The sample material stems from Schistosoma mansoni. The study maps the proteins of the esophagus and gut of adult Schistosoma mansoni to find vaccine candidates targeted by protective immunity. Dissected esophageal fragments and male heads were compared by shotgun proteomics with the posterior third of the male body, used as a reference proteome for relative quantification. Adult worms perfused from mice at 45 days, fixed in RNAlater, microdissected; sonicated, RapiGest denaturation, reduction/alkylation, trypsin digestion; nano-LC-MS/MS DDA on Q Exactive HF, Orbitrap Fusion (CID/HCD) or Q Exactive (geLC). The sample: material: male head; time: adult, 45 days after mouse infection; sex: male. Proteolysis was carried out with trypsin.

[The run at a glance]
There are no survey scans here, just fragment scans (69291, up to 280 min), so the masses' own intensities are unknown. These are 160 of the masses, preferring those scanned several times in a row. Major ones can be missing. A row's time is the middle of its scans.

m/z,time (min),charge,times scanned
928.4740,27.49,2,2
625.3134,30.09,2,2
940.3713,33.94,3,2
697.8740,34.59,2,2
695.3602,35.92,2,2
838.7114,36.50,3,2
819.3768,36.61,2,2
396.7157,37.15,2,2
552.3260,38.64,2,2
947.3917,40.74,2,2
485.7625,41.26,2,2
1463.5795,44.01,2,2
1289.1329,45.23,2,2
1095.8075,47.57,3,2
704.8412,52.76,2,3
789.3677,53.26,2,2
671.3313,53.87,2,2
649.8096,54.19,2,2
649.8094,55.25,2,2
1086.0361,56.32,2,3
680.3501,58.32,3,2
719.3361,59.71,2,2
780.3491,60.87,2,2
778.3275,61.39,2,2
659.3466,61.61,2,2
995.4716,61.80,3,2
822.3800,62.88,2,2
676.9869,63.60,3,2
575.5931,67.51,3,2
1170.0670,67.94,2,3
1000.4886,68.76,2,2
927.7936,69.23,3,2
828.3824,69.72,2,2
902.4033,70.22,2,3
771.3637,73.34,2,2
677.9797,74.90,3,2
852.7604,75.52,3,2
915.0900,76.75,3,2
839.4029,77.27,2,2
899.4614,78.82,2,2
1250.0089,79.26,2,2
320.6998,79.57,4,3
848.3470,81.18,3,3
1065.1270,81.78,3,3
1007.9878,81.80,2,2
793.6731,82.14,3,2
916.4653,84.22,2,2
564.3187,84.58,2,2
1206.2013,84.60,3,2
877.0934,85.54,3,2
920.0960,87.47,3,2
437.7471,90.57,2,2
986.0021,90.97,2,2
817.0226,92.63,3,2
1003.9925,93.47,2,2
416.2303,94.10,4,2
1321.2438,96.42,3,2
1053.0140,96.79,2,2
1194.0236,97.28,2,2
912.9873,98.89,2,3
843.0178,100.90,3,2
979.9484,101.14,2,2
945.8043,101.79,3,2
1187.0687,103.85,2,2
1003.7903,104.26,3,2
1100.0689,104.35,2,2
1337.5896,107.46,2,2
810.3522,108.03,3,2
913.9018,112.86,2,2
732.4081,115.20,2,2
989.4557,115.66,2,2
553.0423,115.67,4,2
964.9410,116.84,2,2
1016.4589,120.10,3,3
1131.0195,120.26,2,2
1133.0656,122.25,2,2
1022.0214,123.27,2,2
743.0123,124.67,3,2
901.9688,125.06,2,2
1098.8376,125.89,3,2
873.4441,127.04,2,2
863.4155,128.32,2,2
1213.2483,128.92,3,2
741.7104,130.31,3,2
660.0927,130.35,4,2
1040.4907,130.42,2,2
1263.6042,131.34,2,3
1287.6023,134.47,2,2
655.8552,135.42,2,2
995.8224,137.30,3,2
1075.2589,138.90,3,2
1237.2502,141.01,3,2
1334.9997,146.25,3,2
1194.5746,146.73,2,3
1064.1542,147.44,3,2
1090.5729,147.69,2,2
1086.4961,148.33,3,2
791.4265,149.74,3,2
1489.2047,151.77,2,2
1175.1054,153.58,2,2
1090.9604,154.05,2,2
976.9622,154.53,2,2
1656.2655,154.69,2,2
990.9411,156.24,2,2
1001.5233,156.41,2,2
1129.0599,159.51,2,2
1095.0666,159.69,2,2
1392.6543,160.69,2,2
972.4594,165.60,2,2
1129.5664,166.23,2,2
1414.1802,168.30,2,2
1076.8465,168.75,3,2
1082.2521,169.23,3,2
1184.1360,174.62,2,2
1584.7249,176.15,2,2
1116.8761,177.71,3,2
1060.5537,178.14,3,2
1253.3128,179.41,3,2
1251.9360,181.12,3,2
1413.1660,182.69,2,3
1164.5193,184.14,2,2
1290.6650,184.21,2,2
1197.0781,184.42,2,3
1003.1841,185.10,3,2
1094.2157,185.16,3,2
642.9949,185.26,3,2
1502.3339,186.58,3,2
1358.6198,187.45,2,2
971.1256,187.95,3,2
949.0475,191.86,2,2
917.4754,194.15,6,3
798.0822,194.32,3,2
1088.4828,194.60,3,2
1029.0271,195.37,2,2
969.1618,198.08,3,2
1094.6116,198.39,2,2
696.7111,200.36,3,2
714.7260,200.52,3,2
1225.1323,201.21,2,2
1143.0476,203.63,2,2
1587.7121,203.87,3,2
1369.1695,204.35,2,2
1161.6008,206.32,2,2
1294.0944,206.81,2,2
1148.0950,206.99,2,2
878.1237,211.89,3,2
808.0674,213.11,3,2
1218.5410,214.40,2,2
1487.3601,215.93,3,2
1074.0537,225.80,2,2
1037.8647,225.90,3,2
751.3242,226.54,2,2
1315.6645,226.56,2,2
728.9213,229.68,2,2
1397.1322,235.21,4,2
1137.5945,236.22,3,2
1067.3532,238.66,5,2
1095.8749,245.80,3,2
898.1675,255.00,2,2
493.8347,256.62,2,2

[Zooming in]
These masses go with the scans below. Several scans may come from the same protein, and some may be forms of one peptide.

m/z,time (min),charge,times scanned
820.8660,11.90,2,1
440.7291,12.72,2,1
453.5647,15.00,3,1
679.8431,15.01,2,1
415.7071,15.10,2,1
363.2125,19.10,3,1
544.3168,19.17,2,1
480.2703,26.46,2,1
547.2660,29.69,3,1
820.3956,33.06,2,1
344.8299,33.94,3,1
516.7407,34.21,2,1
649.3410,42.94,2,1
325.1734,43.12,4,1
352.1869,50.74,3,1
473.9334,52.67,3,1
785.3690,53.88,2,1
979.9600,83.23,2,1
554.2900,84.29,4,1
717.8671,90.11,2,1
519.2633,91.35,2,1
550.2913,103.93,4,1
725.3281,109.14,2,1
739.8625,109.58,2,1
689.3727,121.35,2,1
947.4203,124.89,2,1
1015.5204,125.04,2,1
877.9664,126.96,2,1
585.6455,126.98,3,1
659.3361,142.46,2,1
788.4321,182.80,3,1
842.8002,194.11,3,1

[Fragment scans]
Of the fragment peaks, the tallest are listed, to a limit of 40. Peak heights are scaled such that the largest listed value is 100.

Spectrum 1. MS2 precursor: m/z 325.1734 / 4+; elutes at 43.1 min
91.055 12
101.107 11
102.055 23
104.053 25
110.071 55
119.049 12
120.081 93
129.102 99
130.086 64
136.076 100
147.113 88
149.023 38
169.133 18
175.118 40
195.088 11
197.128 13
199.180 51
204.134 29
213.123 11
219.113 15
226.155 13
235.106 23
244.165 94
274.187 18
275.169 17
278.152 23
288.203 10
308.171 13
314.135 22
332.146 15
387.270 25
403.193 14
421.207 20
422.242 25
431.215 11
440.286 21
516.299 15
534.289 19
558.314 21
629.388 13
Rank 1: ILGHHVAEYMK
Assignment confidence: 90%
Close rivals: nothing close
Assigned peaks: y1 (147.113); y2 (278.152); b5 (558.314); y1-H2O (129.102); y1-NH3 (130.086); a2 (199.180); internal-LGH (308.171); internal-GHH (332.146); internal-GHHV (431.215); imm. K (101.107); imm. E (102.055); imm. M (104.053); imm. H (110.071); imm. Y (136.076)

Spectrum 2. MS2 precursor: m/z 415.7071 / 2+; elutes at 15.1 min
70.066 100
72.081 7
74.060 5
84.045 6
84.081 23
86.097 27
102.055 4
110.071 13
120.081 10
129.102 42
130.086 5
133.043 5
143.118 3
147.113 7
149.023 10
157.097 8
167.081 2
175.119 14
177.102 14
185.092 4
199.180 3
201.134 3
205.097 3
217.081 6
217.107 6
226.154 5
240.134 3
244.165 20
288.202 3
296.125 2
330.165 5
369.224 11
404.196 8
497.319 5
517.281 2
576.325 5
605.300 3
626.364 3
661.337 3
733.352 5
Rank 1: PSEIC[Carbamidomethyl]PK
Assignment confidence: 99%
Close rivals: nothing close
Assigned peaks: y1 (147.113); y2 (244.165); y3 (404.196); y4 (517.281); y6 (733.352); b2 (185.092); y1-H2O (129.102); y1-NH3 (130.086); y2-H2O (226.154); b2-H2O (167.081); b3-H2O (296.125); a2 (157.097); internal-SE (217.081); internal-SEI (330.165); imm. P (70.066); imm. E-H2O (84.045); imm. K-NH3 (84.081); imm. L/I (86.097); imm. E (102.055); imm. C(cam) (133.043)

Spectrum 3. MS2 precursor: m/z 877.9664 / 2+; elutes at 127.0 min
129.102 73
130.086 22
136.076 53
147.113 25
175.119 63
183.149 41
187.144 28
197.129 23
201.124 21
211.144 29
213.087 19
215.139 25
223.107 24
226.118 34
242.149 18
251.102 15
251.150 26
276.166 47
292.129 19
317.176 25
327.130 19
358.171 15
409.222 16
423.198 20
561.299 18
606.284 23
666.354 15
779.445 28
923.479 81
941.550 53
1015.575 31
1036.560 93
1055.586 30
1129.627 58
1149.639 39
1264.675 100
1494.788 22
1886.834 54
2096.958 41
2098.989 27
Rank 1: FTNKDIIC[Carbamidomethyl]QIIYAR
Assignment confidence: 90%
Close rivals: nothing close
Assigned peaks: y1 (175.119); y3 (409.222); y7 (923.479); y8 (1036.560); y9 (1149.639); y10 (1264.675); b5 (606.284); internal-NKD (358.171); imm. Y (136.076)

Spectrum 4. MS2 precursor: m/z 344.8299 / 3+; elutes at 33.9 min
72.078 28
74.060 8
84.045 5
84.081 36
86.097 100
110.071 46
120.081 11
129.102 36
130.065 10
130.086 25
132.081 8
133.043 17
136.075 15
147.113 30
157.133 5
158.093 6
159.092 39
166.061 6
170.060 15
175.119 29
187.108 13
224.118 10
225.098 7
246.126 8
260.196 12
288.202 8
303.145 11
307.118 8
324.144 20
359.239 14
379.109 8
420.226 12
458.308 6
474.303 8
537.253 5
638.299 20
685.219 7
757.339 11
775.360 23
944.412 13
Rank 1: AWHSMC[Carbamidomethyl]LK
Assignment confidence: 99%
Close rivals: nothing close
Assigned peaks: y1 (147.113); y1^2+ (74.060); y2 (260.196); y3 (420.226); y5 (638.299); y6 (775.360); y1-H2O (129.102); y1-NH3 (130.086); y7-NH3 (944.412); internal-HS (225.098); internal-WH (324.144); internal-SMC[Carbamidomethyl] (379.109); imm. K-NH3 (84.081); imm. L/I (86.097); imm. H (110.071); imm. C(cam) (133.043); imm. W (159.092)

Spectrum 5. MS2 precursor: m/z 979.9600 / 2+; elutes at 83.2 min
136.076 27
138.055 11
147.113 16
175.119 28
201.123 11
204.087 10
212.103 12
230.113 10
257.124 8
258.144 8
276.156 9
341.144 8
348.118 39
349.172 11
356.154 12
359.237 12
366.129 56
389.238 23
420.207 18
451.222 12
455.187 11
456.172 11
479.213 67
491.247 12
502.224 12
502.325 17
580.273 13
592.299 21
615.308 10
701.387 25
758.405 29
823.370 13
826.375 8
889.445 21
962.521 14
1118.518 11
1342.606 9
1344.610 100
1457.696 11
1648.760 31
Rank 1: none found

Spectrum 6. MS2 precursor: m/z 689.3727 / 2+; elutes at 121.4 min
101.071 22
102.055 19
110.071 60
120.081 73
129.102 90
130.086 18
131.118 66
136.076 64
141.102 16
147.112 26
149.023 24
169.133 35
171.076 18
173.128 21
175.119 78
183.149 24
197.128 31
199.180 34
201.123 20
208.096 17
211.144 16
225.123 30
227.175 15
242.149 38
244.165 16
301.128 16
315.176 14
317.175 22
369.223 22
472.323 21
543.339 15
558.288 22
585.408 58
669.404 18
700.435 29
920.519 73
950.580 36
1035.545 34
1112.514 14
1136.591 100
Rank 1: LQTDGYDIALLR
Assignment confidence: 99%
Close rivals: nothing close
Assigned peaks: y1 (175.119); y4 (472.323); y5 (585.408); y6 (700.435); y8 (920.519); y9 (1035.545); y10 (1136.591); b2 (242.149); b2-NH3 (225.123); imm. Q (101.071); imm. Y (136.076)

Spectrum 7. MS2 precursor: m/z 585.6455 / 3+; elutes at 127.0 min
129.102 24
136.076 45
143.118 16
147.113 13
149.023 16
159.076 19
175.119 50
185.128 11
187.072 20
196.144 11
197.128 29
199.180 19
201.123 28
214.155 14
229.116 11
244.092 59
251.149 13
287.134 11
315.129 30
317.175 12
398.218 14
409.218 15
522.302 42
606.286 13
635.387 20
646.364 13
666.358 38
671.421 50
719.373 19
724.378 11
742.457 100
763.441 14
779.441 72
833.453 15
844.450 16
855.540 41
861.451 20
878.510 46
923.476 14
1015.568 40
The same neutral mass as scan 3, in a different charge state and at about the same time. Shared peaks include that scan's b5, y1, y3 and y7.
Rank 1: FTNKDIIC[Carbamidomethyl]QIIYAR
Assignment confidence: 99%
Close rivals: nothing close
Assigned peaks: y1 (175.119); y3 (409.218); y4 (522.302); y5 (635.387); y6 (763.441); y7 (923.476); b5 (606.286); b6 (719.373); imm. Y (136.076)

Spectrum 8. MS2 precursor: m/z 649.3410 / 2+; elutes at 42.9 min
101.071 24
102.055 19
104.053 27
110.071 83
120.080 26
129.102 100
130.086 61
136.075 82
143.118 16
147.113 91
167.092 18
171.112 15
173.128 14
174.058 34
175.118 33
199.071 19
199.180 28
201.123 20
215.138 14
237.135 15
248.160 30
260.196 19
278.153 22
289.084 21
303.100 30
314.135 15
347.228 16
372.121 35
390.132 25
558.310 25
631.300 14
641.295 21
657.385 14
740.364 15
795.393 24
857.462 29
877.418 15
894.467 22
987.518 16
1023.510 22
The same neutral mass as scan 1, in a different charge state and at about the same time. The peaks in common include scan 1's b5, y1 and y2.
Rank 1: ILGHHVAEYMK
Assignment confidence: 98%
Close rivals: nothing close
Assigned peaks: y1 (147.113); y2 (278.153); y5 (641.295); y6 (740.364); y7 (877.418); b5 (558.310); b6 (657.385); b8 (857.462); y1-H2O (129.102); y1-NH3 (130.086); a2 (199.180); internal-LG-CO (143.118); internal-LG (171.112); internal-HV (237.135); imm. E (102.055); imm. M (104.053); imm. H (110.071); imm. Y (136.075)

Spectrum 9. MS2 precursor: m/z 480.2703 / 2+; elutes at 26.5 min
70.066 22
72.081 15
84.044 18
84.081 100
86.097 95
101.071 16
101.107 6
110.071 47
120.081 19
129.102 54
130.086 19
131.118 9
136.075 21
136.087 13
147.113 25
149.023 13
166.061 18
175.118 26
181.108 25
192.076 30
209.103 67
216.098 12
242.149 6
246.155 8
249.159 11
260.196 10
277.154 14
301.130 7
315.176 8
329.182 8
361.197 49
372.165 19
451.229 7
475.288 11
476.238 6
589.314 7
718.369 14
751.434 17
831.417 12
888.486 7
Rank 1: AHYLSQLK
Assignment confidence: 99%
Close rivals: nothing close
Assigned peaks: y1 (147.113); y2 (260.196); y4 (475.288); y6 (751.434); y7 (888.486); b2 (209.103); b3 (372.165); y1-H2O (129.102); y1-NH3 (130.086); a2 (181.108); internal-SQ (216.098); internal-QL (242.149); internal-YL-CO (249.159); internal-YL (277.154); internal-HY (301.130); internal-LSQ (329.182); imm. Q-NH3 (84.044); imm. K-NH3 (84.081); imm. L/I (86.097); imm. Q (101.071); imm. K (101.107); imm. H (110.071); imm. Y (136.075)

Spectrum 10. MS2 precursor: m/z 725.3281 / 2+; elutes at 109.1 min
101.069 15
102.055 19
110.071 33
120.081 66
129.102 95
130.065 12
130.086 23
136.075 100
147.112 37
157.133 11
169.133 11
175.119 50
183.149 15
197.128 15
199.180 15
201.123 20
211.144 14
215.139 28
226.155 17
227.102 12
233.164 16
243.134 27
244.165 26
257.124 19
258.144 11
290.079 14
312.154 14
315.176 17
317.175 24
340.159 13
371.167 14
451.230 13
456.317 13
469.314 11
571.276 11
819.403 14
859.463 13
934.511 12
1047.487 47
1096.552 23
Rank 1: EC[Carbamidomethyl]LPMEC[Carbamidomethyl]IEIR
Assignment confidence: 90%
Close rivals: nothing close
Assigned peaks: y1 (175.119); y6 (819.403); y8 (1047.487); b2 (290.079); a1 (102.055)

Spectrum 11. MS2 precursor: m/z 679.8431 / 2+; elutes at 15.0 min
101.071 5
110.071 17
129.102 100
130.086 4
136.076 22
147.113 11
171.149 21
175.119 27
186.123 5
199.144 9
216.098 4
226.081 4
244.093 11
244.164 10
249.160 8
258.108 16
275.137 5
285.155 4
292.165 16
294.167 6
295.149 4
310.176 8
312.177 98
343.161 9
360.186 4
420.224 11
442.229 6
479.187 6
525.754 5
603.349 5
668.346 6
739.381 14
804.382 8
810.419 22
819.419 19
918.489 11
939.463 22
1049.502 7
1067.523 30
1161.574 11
Rank 1: YKQEAAQIDHR
Assignment confidence: 99%
Close rivals: nothing close
Assigned peaks: y1 (175.119); y2 (312.177); y5 (668.346); y6 (739.381); y7 (810.419); y8 (939.463); y9 (1067.523); b2 (292.165); b3 (420.224); y2-H2O (294.167); y2-NH3 (295.149); y9-H2O (1049.502); y9-NH3^2+ (525.754); b2-NH3 (275.137); internal-QE (258.108); imm. Q (101.071); imm. H (110.071); imm. Y (136.076)
Another precursor seems to contribute: VVNEVSESSGKPK, 2+, precursor 680.36. Ions: y1 (147.113); b2 (199.144); y2 (244.164); b4 (442.229); y6 (603.349); y8 (819.419); y9 (918.489); y11 (1161.574)

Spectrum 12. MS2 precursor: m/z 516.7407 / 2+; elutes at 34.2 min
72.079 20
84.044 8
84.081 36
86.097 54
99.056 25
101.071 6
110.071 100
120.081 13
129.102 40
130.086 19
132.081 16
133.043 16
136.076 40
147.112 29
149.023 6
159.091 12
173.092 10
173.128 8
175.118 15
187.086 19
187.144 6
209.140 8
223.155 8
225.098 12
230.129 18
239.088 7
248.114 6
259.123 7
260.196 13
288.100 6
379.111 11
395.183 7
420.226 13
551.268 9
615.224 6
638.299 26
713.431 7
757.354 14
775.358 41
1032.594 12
Same neutral mass as scan 4, in a different charge state and at about the same time. The peaks in common include scan 4's y1, y2, y3, y5 and y6.
Rank 1: AWHSMC[Carbamidomethyl]LK
Assignment confidence: 99%
Close rivals: nothing close
Assigned peaks: y1 (147.112); y2 (260.196); y3 (420.226); y4 (551.268); y5 (638.299); y6 (775.358); b3 (395.183); y1-H2O (129.102); y1-NH3 (130.086); y6-H2O (757.354); a2 (230.129); internal-HS (225.098); internal-SMC[Carbamidomethyl] (379.111); imm. K-NH3 (84.081); imm. L/I (86.097); imm. H (110.071); imm. C(cam) (133.043); imm. W (159.091)

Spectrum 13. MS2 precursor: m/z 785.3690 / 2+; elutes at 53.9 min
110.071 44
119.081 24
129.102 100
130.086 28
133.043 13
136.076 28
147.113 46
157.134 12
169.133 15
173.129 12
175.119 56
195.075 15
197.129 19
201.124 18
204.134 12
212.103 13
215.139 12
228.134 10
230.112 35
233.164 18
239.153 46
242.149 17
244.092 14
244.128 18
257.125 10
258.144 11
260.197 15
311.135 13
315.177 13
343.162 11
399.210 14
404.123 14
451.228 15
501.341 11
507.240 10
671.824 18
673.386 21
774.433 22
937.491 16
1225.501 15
Rank 1: TQC[Carbamidomethyl]NEYTGDQIIK
Assignment confidence: 90%
Close rivals: nothing close
Assigned peaks: y1 (147.113); y2 (260.197); y4 (501.341); y6 (673.386); y7 (774.433); y8 (937.491); b2 (230.112); y1-H2O (129.102); y1-NH3 (130.086); b2-H2O (212.103); internal-C[Carbamidomethyl]NE (404.123); imm. C(cam) (133.043); imm. Y (136.076)

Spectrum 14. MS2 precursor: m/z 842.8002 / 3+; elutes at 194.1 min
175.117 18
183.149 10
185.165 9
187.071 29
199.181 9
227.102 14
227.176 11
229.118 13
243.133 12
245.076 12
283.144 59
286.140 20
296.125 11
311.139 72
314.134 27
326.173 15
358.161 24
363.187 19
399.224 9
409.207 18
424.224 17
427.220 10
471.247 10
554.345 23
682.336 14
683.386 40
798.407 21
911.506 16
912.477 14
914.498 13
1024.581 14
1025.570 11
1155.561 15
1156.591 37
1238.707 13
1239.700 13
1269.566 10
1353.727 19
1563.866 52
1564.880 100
Rank 1: YFILPESLPLDTLLIDEGPPKR
Assignment confidence: 99%
Close rivals: nothing close
Assigned peaks: y1 (175.117); y5 (554.345); y6 (683.386); y7 (798.407); y8 (911.506); y9 (1024.581); y11 (1238.707); y12 (1353.727); y14 (1563.866); b2 (311.139); b3 (424.224); a2 (283.144); internal-EG (187.071); internal-IL-CO (199.181); internal-PE (227.102); internal-IL (227.176); internal-LD (229.118); internal-DE (245.076); internal-PES-H2O (296.125); internal-PES (314.134); internal-PLD (326.173); internal-IDE (358.161); internal-LPES (427.220); internal-LIDE (471.247); y11 isotope (1239.700)

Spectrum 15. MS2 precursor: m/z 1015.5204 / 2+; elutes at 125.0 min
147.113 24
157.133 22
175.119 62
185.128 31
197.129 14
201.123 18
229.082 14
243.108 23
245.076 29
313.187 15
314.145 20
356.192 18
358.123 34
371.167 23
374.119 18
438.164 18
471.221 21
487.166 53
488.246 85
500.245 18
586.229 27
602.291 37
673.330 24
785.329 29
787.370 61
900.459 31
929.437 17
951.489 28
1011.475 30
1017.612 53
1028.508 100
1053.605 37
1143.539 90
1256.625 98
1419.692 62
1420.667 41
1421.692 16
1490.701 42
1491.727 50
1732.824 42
Rank 1: ALLGGQAYLDQLNANPSER
Assignment confidence: 99%
Close rivals: nothing close
Assigned peaks: y1 (175.119); y4 (488.246); y5 (602.291); y6 (673.330); y7 (787.370); y8 (900.459); y9 (1028.508); y10 (1143.539); y11 (1256.625); y12 (1419.692); y16 (1732.824); b2 (185.128); y4-NH3 (471.221); y9-NH3 (1011.475); a2 (157.133); internal-GGQ (243.108); internal-GGQA (314.145); internal-QLN (356.192)

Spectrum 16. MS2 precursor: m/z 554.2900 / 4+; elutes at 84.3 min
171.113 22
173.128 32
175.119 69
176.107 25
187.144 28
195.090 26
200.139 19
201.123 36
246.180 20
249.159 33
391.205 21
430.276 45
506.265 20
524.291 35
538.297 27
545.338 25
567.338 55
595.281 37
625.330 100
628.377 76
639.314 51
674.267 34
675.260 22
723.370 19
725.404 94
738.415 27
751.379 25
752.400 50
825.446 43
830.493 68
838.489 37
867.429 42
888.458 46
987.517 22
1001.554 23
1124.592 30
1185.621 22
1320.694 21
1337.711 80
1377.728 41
Rank 1: HGITADKIETM[Oxidation]YLSAHAAIR
Assignment confidence: 99%
Close rivals: nothing close
Assigned peaks: y1 (175.119); y4 (430.276); y5 (567.338); y7 (725.404); y8 (838.489); y9 (1001.554); y11^2+ (625.330); b2 (195.090); b6 (595.281); b7 (723.370); b4-H2O (391.205)

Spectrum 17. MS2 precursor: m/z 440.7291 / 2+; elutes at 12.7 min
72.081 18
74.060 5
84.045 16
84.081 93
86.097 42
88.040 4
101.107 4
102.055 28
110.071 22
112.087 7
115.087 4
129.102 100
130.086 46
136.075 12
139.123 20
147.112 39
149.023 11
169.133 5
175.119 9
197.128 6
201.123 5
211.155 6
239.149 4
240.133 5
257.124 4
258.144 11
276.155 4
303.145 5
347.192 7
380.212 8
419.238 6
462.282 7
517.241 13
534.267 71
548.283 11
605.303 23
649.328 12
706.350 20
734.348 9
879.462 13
Rank 1: RVYDAEK
Assignment confidence: 99%
Close rivals: nothing close
Assigned peaks: y1 (147.112); y2 (276.155); y3 (347.192); b3 (419.238); b4 (534.267); b5 (605.303); b6 (734.348); y1-H2O (129.102); y1-NH3 (130.086); y2-H2O (258.144); b2-NH3 (239.149); b4-NH3 (517.241); a6 (706.350); imm. V (72.081); imm. E-H2O (84.045); imm. K-NH3 (84.081); imm. D (88.040); imm. K (101.107); imm. E (102.055); imm. R-NH3 (112.087); imm. Y (136.075)

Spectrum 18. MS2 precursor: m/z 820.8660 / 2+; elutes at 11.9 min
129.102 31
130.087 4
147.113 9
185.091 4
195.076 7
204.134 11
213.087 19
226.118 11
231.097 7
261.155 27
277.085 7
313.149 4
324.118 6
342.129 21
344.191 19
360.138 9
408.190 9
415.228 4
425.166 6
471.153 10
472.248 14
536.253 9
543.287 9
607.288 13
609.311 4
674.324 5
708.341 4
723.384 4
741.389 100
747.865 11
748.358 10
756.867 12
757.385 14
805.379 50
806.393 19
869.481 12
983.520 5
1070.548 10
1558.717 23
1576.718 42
Rank 1: ETEM[Oxidation]SNKPTAGAM[Oxidation]GGK
Assignment confidence: 99%
Close rivals: nothing close
Assigned peaks: y1 (147.113); y2 (204.134); y3 (261.155); y4 (408.190); y6 (536.253); y7 (607.288); y8 (708.341); y9 (805.379); b2 (231.097); b3 (360.138); y1-H2O (129.102); y1-NH3 (130.087); y4-CH4SO (344.191); y5-CH4SO (415.228); y6-CH4SO (472.248); y7-CH4SO (543.287); y9-CH4SO (741.389); y10-CH4SO (869.481); y11-CH4SO (983.520); b2-H2O (213.087); b3-H2O (342.129)

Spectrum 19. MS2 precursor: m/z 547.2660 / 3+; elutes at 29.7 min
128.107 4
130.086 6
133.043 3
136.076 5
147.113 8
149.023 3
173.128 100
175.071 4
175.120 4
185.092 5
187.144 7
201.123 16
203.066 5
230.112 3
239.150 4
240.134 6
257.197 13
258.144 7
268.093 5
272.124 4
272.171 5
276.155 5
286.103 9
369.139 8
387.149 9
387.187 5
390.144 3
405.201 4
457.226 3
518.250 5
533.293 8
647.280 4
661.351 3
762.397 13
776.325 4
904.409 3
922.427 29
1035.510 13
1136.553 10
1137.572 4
Rank 1: SLDSTTLC[Carbamidomethyl]TQKEEK
Assignment confidence: 99%
Close rivals: nothing close
Assigned peaks: y1 (147.113); y2 (276.155); y3 (405.201); y4 (533.293); y5 (661.351); y6 (762.397); y7 (922.427); y8 (1035.510); y9 (1136.553); b2 (201.123); y1-NH3 (130.086); y2-H2O (258.144); y3-H2O (387.187); y7-H2O (904.409); a2 (173.128); internal-DS-CO (175.071); internal-DS (203.066); internal-TQ (230.112); internal-C[Carbamidomethyl]TQ (390.144); imm. C(cam) (133.043)

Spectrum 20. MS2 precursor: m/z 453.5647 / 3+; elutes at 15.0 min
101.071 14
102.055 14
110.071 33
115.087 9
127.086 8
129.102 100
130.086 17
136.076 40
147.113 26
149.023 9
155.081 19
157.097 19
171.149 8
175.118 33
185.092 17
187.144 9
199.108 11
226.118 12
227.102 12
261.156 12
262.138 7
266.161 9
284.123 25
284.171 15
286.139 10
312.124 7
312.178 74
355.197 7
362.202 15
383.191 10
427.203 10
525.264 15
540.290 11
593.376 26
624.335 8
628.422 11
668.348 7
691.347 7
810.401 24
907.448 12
Same neutral mass as scan 11, in a different charge state and at about the same time. Shared peaks include scan 11's y1, y2 and y5.
Rank 1: YKQEAAQIDHR
Assignment confidence: 99%
Close rivals: nothing close
Assigned peaks: y1 (175.118); y2 (312.178); y3 (427.203); y4 (540.290); y5 (668.348); b6 (691.347); y4-NH3^2+ (262.138); y9-H2O^2+ (525.264); imm. Q (101.071); imm. E (102.055); imm. H (110.071); imm. Y (136.076)

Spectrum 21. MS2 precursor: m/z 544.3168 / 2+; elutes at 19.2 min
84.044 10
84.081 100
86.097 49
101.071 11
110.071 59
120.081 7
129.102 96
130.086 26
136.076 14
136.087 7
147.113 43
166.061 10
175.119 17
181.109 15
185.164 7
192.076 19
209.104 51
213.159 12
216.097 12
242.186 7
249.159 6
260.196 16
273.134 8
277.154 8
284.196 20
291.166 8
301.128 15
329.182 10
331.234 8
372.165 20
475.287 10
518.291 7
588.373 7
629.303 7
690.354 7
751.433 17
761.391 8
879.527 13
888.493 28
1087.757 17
Against scan 9, the neutral mass is about 128.09 Da heavier. Recurring here: scan 9's y1, y2, y4, y6 and y7.
Rank 1: KAHYLSQLK
Assignment confidence: 98%
Close rivals: nothing close
Assigned peaks: y1 (147.113); y2 (260.196); y4 (475.287); y5 (588.373); y6 (751.433); y7 (888.493); y1-H2O (129.102); y1-NH3 (130.086); y2-H2O (242.186); internal-LSQ (329.182); internal-AHY (372.165); imm. Q-NH3 (84.044); imm. K-NH3 (84.081); imm. L/I (86.097); imm. Q (101.071); imm. H (110.071); imm. Y (136.076)

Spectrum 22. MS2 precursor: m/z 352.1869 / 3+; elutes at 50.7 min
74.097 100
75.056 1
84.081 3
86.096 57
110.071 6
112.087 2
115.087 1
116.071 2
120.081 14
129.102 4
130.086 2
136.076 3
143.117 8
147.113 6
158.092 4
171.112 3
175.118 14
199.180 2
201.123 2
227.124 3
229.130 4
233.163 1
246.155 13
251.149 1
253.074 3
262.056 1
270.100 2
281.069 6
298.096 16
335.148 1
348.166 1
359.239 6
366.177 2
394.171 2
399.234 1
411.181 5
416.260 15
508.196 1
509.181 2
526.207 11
Rank 1: C[Carbamidomethyl]HLDIGLAR
Assignment confidence: 99%
Close rivals: nothing close
Assigned peaks: y1 (175.118); y2 (246.155); y3 (359.239); y4 (416.260); b2 (298.096); b3 (411.181); b4 (526.207); y1-NH3 (158.092); y2-NH3 (229.130); y4-NH3 (399.234); b4-H2O (508.196); a2 (270.100); internal-IG-CO (143.117); internal-IG (171.112); internal-HL (251.149); internal-HLD (366.177); imm. L/I (86.096); imm. H (110.071); imm. R-NH3 (112.087)

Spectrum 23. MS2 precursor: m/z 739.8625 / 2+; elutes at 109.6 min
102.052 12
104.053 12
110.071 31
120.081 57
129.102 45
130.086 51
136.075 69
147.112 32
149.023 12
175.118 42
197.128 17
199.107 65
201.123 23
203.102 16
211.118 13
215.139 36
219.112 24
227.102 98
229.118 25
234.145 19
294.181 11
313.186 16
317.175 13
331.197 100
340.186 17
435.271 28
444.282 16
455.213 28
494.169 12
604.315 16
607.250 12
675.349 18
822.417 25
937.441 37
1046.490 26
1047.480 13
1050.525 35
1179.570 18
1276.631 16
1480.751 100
Rank 1: TTPEIDFAC[Carbamidomethyl]LPSK
Assignment confidence: 99%
Close rivals: nothing close
Assigned peaks: y1 (147.112); y2 (234.145); y3 (331.197); y4 (444.282); y5 (604.315); y6 (675.349); y7 (822.417); y8 (937.441); y9 (1050.525); y10 (1179.570); y11 (1276.631); b2 (203.102); y1-H2O (129.102); y1-NH3 (130.086); y3-H2O (313.186); internal-PEI (340.186); internal-PEID (455.213); internal-DFAC[Carbamidomethyl] (494.169); imm. F (120.081)

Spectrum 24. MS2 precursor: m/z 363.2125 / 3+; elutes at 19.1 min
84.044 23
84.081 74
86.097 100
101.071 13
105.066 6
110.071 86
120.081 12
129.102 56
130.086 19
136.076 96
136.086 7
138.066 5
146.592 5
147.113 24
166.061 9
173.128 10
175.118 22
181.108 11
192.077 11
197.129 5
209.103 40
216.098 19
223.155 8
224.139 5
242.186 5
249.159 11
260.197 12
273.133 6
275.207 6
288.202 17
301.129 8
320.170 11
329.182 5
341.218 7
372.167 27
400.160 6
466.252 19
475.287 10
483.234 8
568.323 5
Rank 1: no reliable match

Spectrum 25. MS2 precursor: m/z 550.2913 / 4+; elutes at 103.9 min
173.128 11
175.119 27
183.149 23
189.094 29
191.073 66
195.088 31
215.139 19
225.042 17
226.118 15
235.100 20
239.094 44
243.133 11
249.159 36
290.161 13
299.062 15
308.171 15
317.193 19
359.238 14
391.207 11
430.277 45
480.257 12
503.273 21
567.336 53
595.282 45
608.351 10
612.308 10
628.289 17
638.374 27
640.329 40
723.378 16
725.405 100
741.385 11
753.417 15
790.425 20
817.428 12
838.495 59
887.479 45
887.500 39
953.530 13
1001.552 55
Relative to scan 16, the neutral mass is about 15.99 Da lighter. Recurring here: scan 16's b6, b7, y1, y4, y5, y7, y8 and y9.
Rank 1: HGITADKIETMYLSAHAAIR
Assignment confidence: 99%
Close rivals: nothing close
Assigned peaks: y1 (175.119); y3 (359.238); y4 (430.277); y5 (567.336); y6 (638.374); y7 (725.405); y8 (838.495); y9 (1001.552); b2 (195.088); b3 (308.171); b5 (480.257); b6 (595.282); b7 (723.378); b3-H2O (290.161); b4-H2O (391.207); internal-IT (215.139); internal-IE (243.133)

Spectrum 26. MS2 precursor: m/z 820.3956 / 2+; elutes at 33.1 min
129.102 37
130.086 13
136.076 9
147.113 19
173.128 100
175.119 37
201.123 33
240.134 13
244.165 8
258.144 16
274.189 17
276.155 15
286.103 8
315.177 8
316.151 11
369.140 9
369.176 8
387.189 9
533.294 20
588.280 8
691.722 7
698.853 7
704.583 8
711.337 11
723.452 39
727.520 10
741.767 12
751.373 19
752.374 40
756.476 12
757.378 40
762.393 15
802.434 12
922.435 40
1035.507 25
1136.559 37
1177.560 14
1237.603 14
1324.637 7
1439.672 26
Same neutral mass as scan 19, at another charge, but 3 min later. The peaks in common include scan 19's b2, y1, y2, y4, y6, y7, y8 and y9.
Rank 1: SLDSTTLC[Carbamidomethyl]TQKEEK
Assignment confidence: 99%
Close rivals: nothing close
Assigned peaks: y1 (147.113); y2 (276.155); y4 (533.294); y6 (762.393); y7 (922.435); y8 (1035.507); y9 (1136.559); y10 (1237.603); y11 (1324.637); y12 (1439.672); b2 (201.123); b3 (316.151); y1-H2O (129.102); y1-NH3 (130.086); y2-H2O (258.144); y3-H2O (387.189); y12-H2O^2+ (711.337); a2 (173.128)

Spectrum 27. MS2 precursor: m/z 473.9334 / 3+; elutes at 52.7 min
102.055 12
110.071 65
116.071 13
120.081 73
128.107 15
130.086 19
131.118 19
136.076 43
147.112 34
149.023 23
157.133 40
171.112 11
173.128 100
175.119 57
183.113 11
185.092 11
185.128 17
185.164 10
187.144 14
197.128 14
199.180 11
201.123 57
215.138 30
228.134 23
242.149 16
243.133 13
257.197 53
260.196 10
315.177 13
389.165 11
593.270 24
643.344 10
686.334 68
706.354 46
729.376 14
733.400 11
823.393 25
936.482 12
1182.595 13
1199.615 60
Rank 1: VTVAILHPNYHR
Assignment confidence: 90%
Close rivals: nothing close
Assigned peaks: y1 (175.119); y5 (686.334); y6 (823.393); y7 (936.482); b2 (201.123); b2-H2O (183.113); a2 (173.128); imm. H (110.071); imm. Y (136.076)

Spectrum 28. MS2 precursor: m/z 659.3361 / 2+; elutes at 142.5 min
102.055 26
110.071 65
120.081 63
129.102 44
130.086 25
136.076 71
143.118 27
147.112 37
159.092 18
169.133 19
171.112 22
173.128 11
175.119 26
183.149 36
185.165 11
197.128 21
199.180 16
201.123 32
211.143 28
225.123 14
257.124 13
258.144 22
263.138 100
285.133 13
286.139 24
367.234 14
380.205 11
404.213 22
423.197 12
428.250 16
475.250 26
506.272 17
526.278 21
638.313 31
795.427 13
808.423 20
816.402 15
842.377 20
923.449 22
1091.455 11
Rank 1: [Gln->pyro-Glu]-QLGLDGLYAGAEK
Assignment confidence: 99%
Close rivals: nothing close
Assigned peaks: y1 (147.112); y4 (404.213); y5 (475.250); y6 (638.313); y8 (808.423); y9 (923.449); b2 (225.123); y1-H2O (129.102); y1-NH3 (130.086); y2-H2O (258.144); a2 (197.128); internal-GLD (286.139); imm. E (102.055); imm. Y (136.076)

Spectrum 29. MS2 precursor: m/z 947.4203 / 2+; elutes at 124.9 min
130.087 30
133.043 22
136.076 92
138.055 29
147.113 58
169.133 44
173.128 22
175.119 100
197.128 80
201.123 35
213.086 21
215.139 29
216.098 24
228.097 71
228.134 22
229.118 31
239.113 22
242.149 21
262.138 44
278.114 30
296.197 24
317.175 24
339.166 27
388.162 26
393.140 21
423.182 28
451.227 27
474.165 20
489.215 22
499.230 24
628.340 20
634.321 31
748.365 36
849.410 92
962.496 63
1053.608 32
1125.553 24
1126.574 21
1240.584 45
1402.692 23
Rank 1: ASSMNYDYLTNC[Carbamidomethyl]LVDK
Assignment confidence: 99%
Close rivals: nothing close
Assigned peaks: y1 (147.113); y2 (262.138); y5 (634.321); y6 (748.365); y7 (849.410); y8 (962.496); y9 (1125.553); y10 (1240.584); y1-NH3 (130.087); b3-H2O (228.097); b5-NH3 (474.165); internal-LT-H2O (197.128); internal-LT (215.139); internal-TN (216.098); internal-NY (278.114); internal-NC[Carbamidomethyl]L (388.162); internal-NYD (393.140); imm. C(cam) (133.043); imm. Y (136.076)

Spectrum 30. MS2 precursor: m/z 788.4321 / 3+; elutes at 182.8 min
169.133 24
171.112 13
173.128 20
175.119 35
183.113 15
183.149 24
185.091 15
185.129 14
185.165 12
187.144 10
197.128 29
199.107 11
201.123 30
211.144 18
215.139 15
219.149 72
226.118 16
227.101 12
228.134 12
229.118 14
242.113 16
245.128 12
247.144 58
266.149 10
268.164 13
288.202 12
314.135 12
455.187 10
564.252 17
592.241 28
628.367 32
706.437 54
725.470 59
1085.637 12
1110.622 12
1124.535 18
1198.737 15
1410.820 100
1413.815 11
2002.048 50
Rank 1: VFIPQDNHPDINFVGLLIGPR at M+2
Assignment confidence: 85%
Close rivals: nothing close
Assigned peaks: y1 (175.119); y7 (725.470); y10 (1085.637); y11 (1198.737); y13 (1410.820); y18 (2002.048); b2 (247.144); a2 (219.149); internal-GL (171.112); internal-IP-CO (183.149); internal-DI-CO (201.123); internal-IP (211.144); internal-PQ (226.118); internal-IN (228.134); internal-DI (229.118); internal-IGP (268.164); internal-PQDN (455.187)

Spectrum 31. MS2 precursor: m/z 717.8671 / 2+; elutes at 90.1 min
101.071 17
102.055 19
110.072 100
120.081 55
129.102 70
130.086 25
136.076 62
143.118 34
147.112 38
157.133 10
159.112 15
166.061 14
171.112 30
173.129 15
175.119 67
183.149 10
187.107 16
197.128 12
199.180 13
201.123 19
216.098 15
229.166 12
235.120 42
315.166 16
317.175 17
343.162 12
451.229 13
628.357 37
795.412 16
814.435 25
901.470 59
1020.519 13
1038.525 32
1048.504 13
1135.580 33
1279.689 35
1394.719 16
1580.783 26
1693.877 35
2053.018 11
Rank 1: AVEPHSWPWAVR
Assignment confidence: 99%
Close rivals: nothing close
Assigned peaks: y1 (175.119); y5 (628.357); y6 (814.435); y7 (901.470); y8 (1038.525); y9 (1135.580); b2 (171.112); y8-H2O (1020.519); a2 (143.118); imm. E (102.055); imm. H (110.072)

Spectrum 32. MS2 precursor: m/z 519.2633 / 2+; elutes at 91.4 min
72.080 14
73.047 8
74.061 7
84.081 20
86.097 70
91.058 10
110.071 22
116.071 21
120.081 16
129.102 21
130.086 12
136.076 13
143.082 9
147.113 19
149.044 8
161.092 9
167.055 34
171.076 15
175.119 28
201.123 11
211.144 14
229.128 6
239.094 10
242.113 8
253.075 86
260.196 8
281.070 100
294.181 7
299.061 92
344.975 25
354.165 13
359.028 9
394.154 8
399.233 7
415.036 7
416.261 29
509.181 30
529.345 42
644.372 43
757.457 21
Relative to scan 22, this peptide measures about 17.03 Da lighter. Shared peaks include that scan's y1 and y4. Moved by the same mass: scan 22's b2 to 281.070, b3 to 394.154, b4 to 509.181.
Rank 1: C[Pyro-carbamidomethyl]HLDIGLAR
Assignment confidence: 75%
Close rivals: nothing close
Assigned peaks: y1 (175.119); y4 (416.261); y5 (529.345); y6 (644.372); y7 (757.457); b2 (281.070); b3 (394.154); b4 (509.181); y2-NH3 (229.128); y4-NH3 (399.233); a2 (253.075); imm. L/I (86.097); imm. H (110.071)

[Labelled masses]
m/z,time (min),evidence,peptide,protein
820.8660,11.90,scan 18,ETEM[Oxidation]SNKPTAGAM[Oxidation]GGK,Putative crp1/csrp1/crip1 (G4VJG3)
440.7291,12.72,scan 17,RVYDAEK,Putative crp1/csrp1/crip1 (G4VJG3)
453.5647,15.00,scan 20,YKQEAAQIDHR,SP2
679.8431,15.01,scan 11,YKQEAAQIDHR,SP2
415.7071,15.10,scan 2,PSEIC[Carbamidomethyl]PK,Putative crp1/csrp1/crip1 (G4VJG3)
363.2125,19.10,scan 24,unassigned,-
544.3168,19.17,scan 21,KAHYLSQLK,Large ribosomal subunit protein uL18 (A0A5K4FC15)
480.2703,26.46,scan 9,AHYLSQLK,Large ribosomal subunit protein uL18 (A0A5K4FC15)
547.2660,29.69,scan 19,SLDSTTLC[Carbamidomethyl]TQKEEK,Putative crp1/csrp1/crip1 (G4VJG3)
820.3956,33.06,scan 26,SLDSTTLC[Carbamidomethyl]TQKEEK,Putative crp1/csrp1/crip1 (G4VJG3)
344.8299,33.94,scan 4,AWHSMC[Carbamidomethyl]LK,Putative crp1/csrp1/crip1 (G4VJG3)
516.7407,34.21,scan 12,AWHSMC[Carbamidomethyl]LK,Putative crp1/csrp1/crip1 (G4VJG3)
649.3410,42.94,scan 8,ILGHHVAEYMK,Large ribosomal subunit protein uL18 (A0A5K4FC15)
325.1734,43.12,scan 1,ILGHHVAEYMK,Large ribosomal subunit protein uL18 (A0A5K4FC15)
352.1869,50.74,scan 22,C[Carbamidomethyl]HLDIGLAR,Large ribosomal subunit protein uL18 (A0A5K4FC15)
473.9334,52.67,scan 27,VTVAILHPNYHR,SP2
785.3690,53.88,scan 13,TQC[Carbamidomethyl]NEYTGDQIIK,SP2
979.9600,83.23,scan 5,unassigned,-
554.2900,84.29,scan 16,HGITADKIETM[Oxidation]YLSAHAAIR,Large ribosomal subunit protein uL18 (A0A5K4FC15)
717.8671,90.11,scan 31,AVEPHSWPWAVR,SP2
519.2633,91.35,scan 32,C[Pyro-carbamidomethyl]HLDIGLAR (uncertain),"Large ribosomal subunit protein uL18 (A0A5K4FC15), if the peptide is right"
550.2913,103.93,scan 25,HGITADKIETMYLSAHAAIR,Large ribosomal subunit protein uL18 (A0A5K4FC15)
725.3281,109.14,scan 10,EC[Carbamidomethyl]LPMEC[Carbamidomethyl]IEIR,SP2
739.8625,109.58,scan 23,TTPEIDFAC[Carbamidomethyl]LPSK,SP2
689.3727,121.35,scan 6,LQTDGYDIALLR,SP2
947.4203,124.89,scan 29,ASSMNYDYLTNC[Carbamidomethyl]LVDK,Uncharacterized protein (A0A5K4F0T8)
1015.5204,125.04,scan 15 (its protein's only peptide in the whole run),ALLGGQAYLDQLNANPSER,Branchpoint-bridging protein (G4VNH1) (rests on one peptide)
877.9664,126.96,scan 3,FTNKDIIC[Carbamidomethyl]QIIYAR,Large ribosomal subunit protein uL18 (A0A5K4FC15)
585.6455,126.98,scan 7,FTNKDIIC[Carbamidomethyl]QIIYAR,Large ribosomal subunit protein uL18 (A0A5K4FC15)
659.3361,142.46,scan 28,[Gln->pyro-Glu]-QLGLDGLYAGAEK,Large ribosomal subunit protein uL18 (A0A5K4FC15)
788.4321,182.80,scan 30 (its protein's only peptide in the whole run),VFIPQDNHPDINFVGLLIGPR at M+2,Branchpoint-bridging protein (G4VNH1) (rests on one peptide)
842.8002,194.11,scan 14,YFILPESLPLDTLLIDEGPPKR,Small nuclear ribonucleoprotein Sm D1 (A0A146MGC1)

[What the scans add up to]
- Scans 1, 3, 7, 8, 9, 16, 21, 22, 25 and 28: 7 peptides of Large ribosomal subunit protein uL18 (A0A5K4FC15). These scans cover residues 55-68, 112-124, 144-152, 199-209, 229-248 and 284-292 of its 299 residues. Scan 32 may belong here too.
- Scans 2, 4, 12, 17, 18, 19 and 26: 5 peptides of Putative crp1/csrp1/crip1 (G4VJG3). These scans cover residues 2-8, 25-32, 88-103, 118-124 and 147-160 of its 189 residues.
- Scans 6, 10, 11, 13, 20, 23, 27 and 31: 7 peptides of Serine protease 2 (SP2, V5UMR3). These scans cover residues 123-133, 170-182, 206-217, 281-303, 305-316 and 323-335 of its 501 residues.
- Scans 15 and 30: 2 peptides of Branchpoint-bridging protein (G4VNH1). These scans cover residues 155-175 and 309-327 of its 540 residues.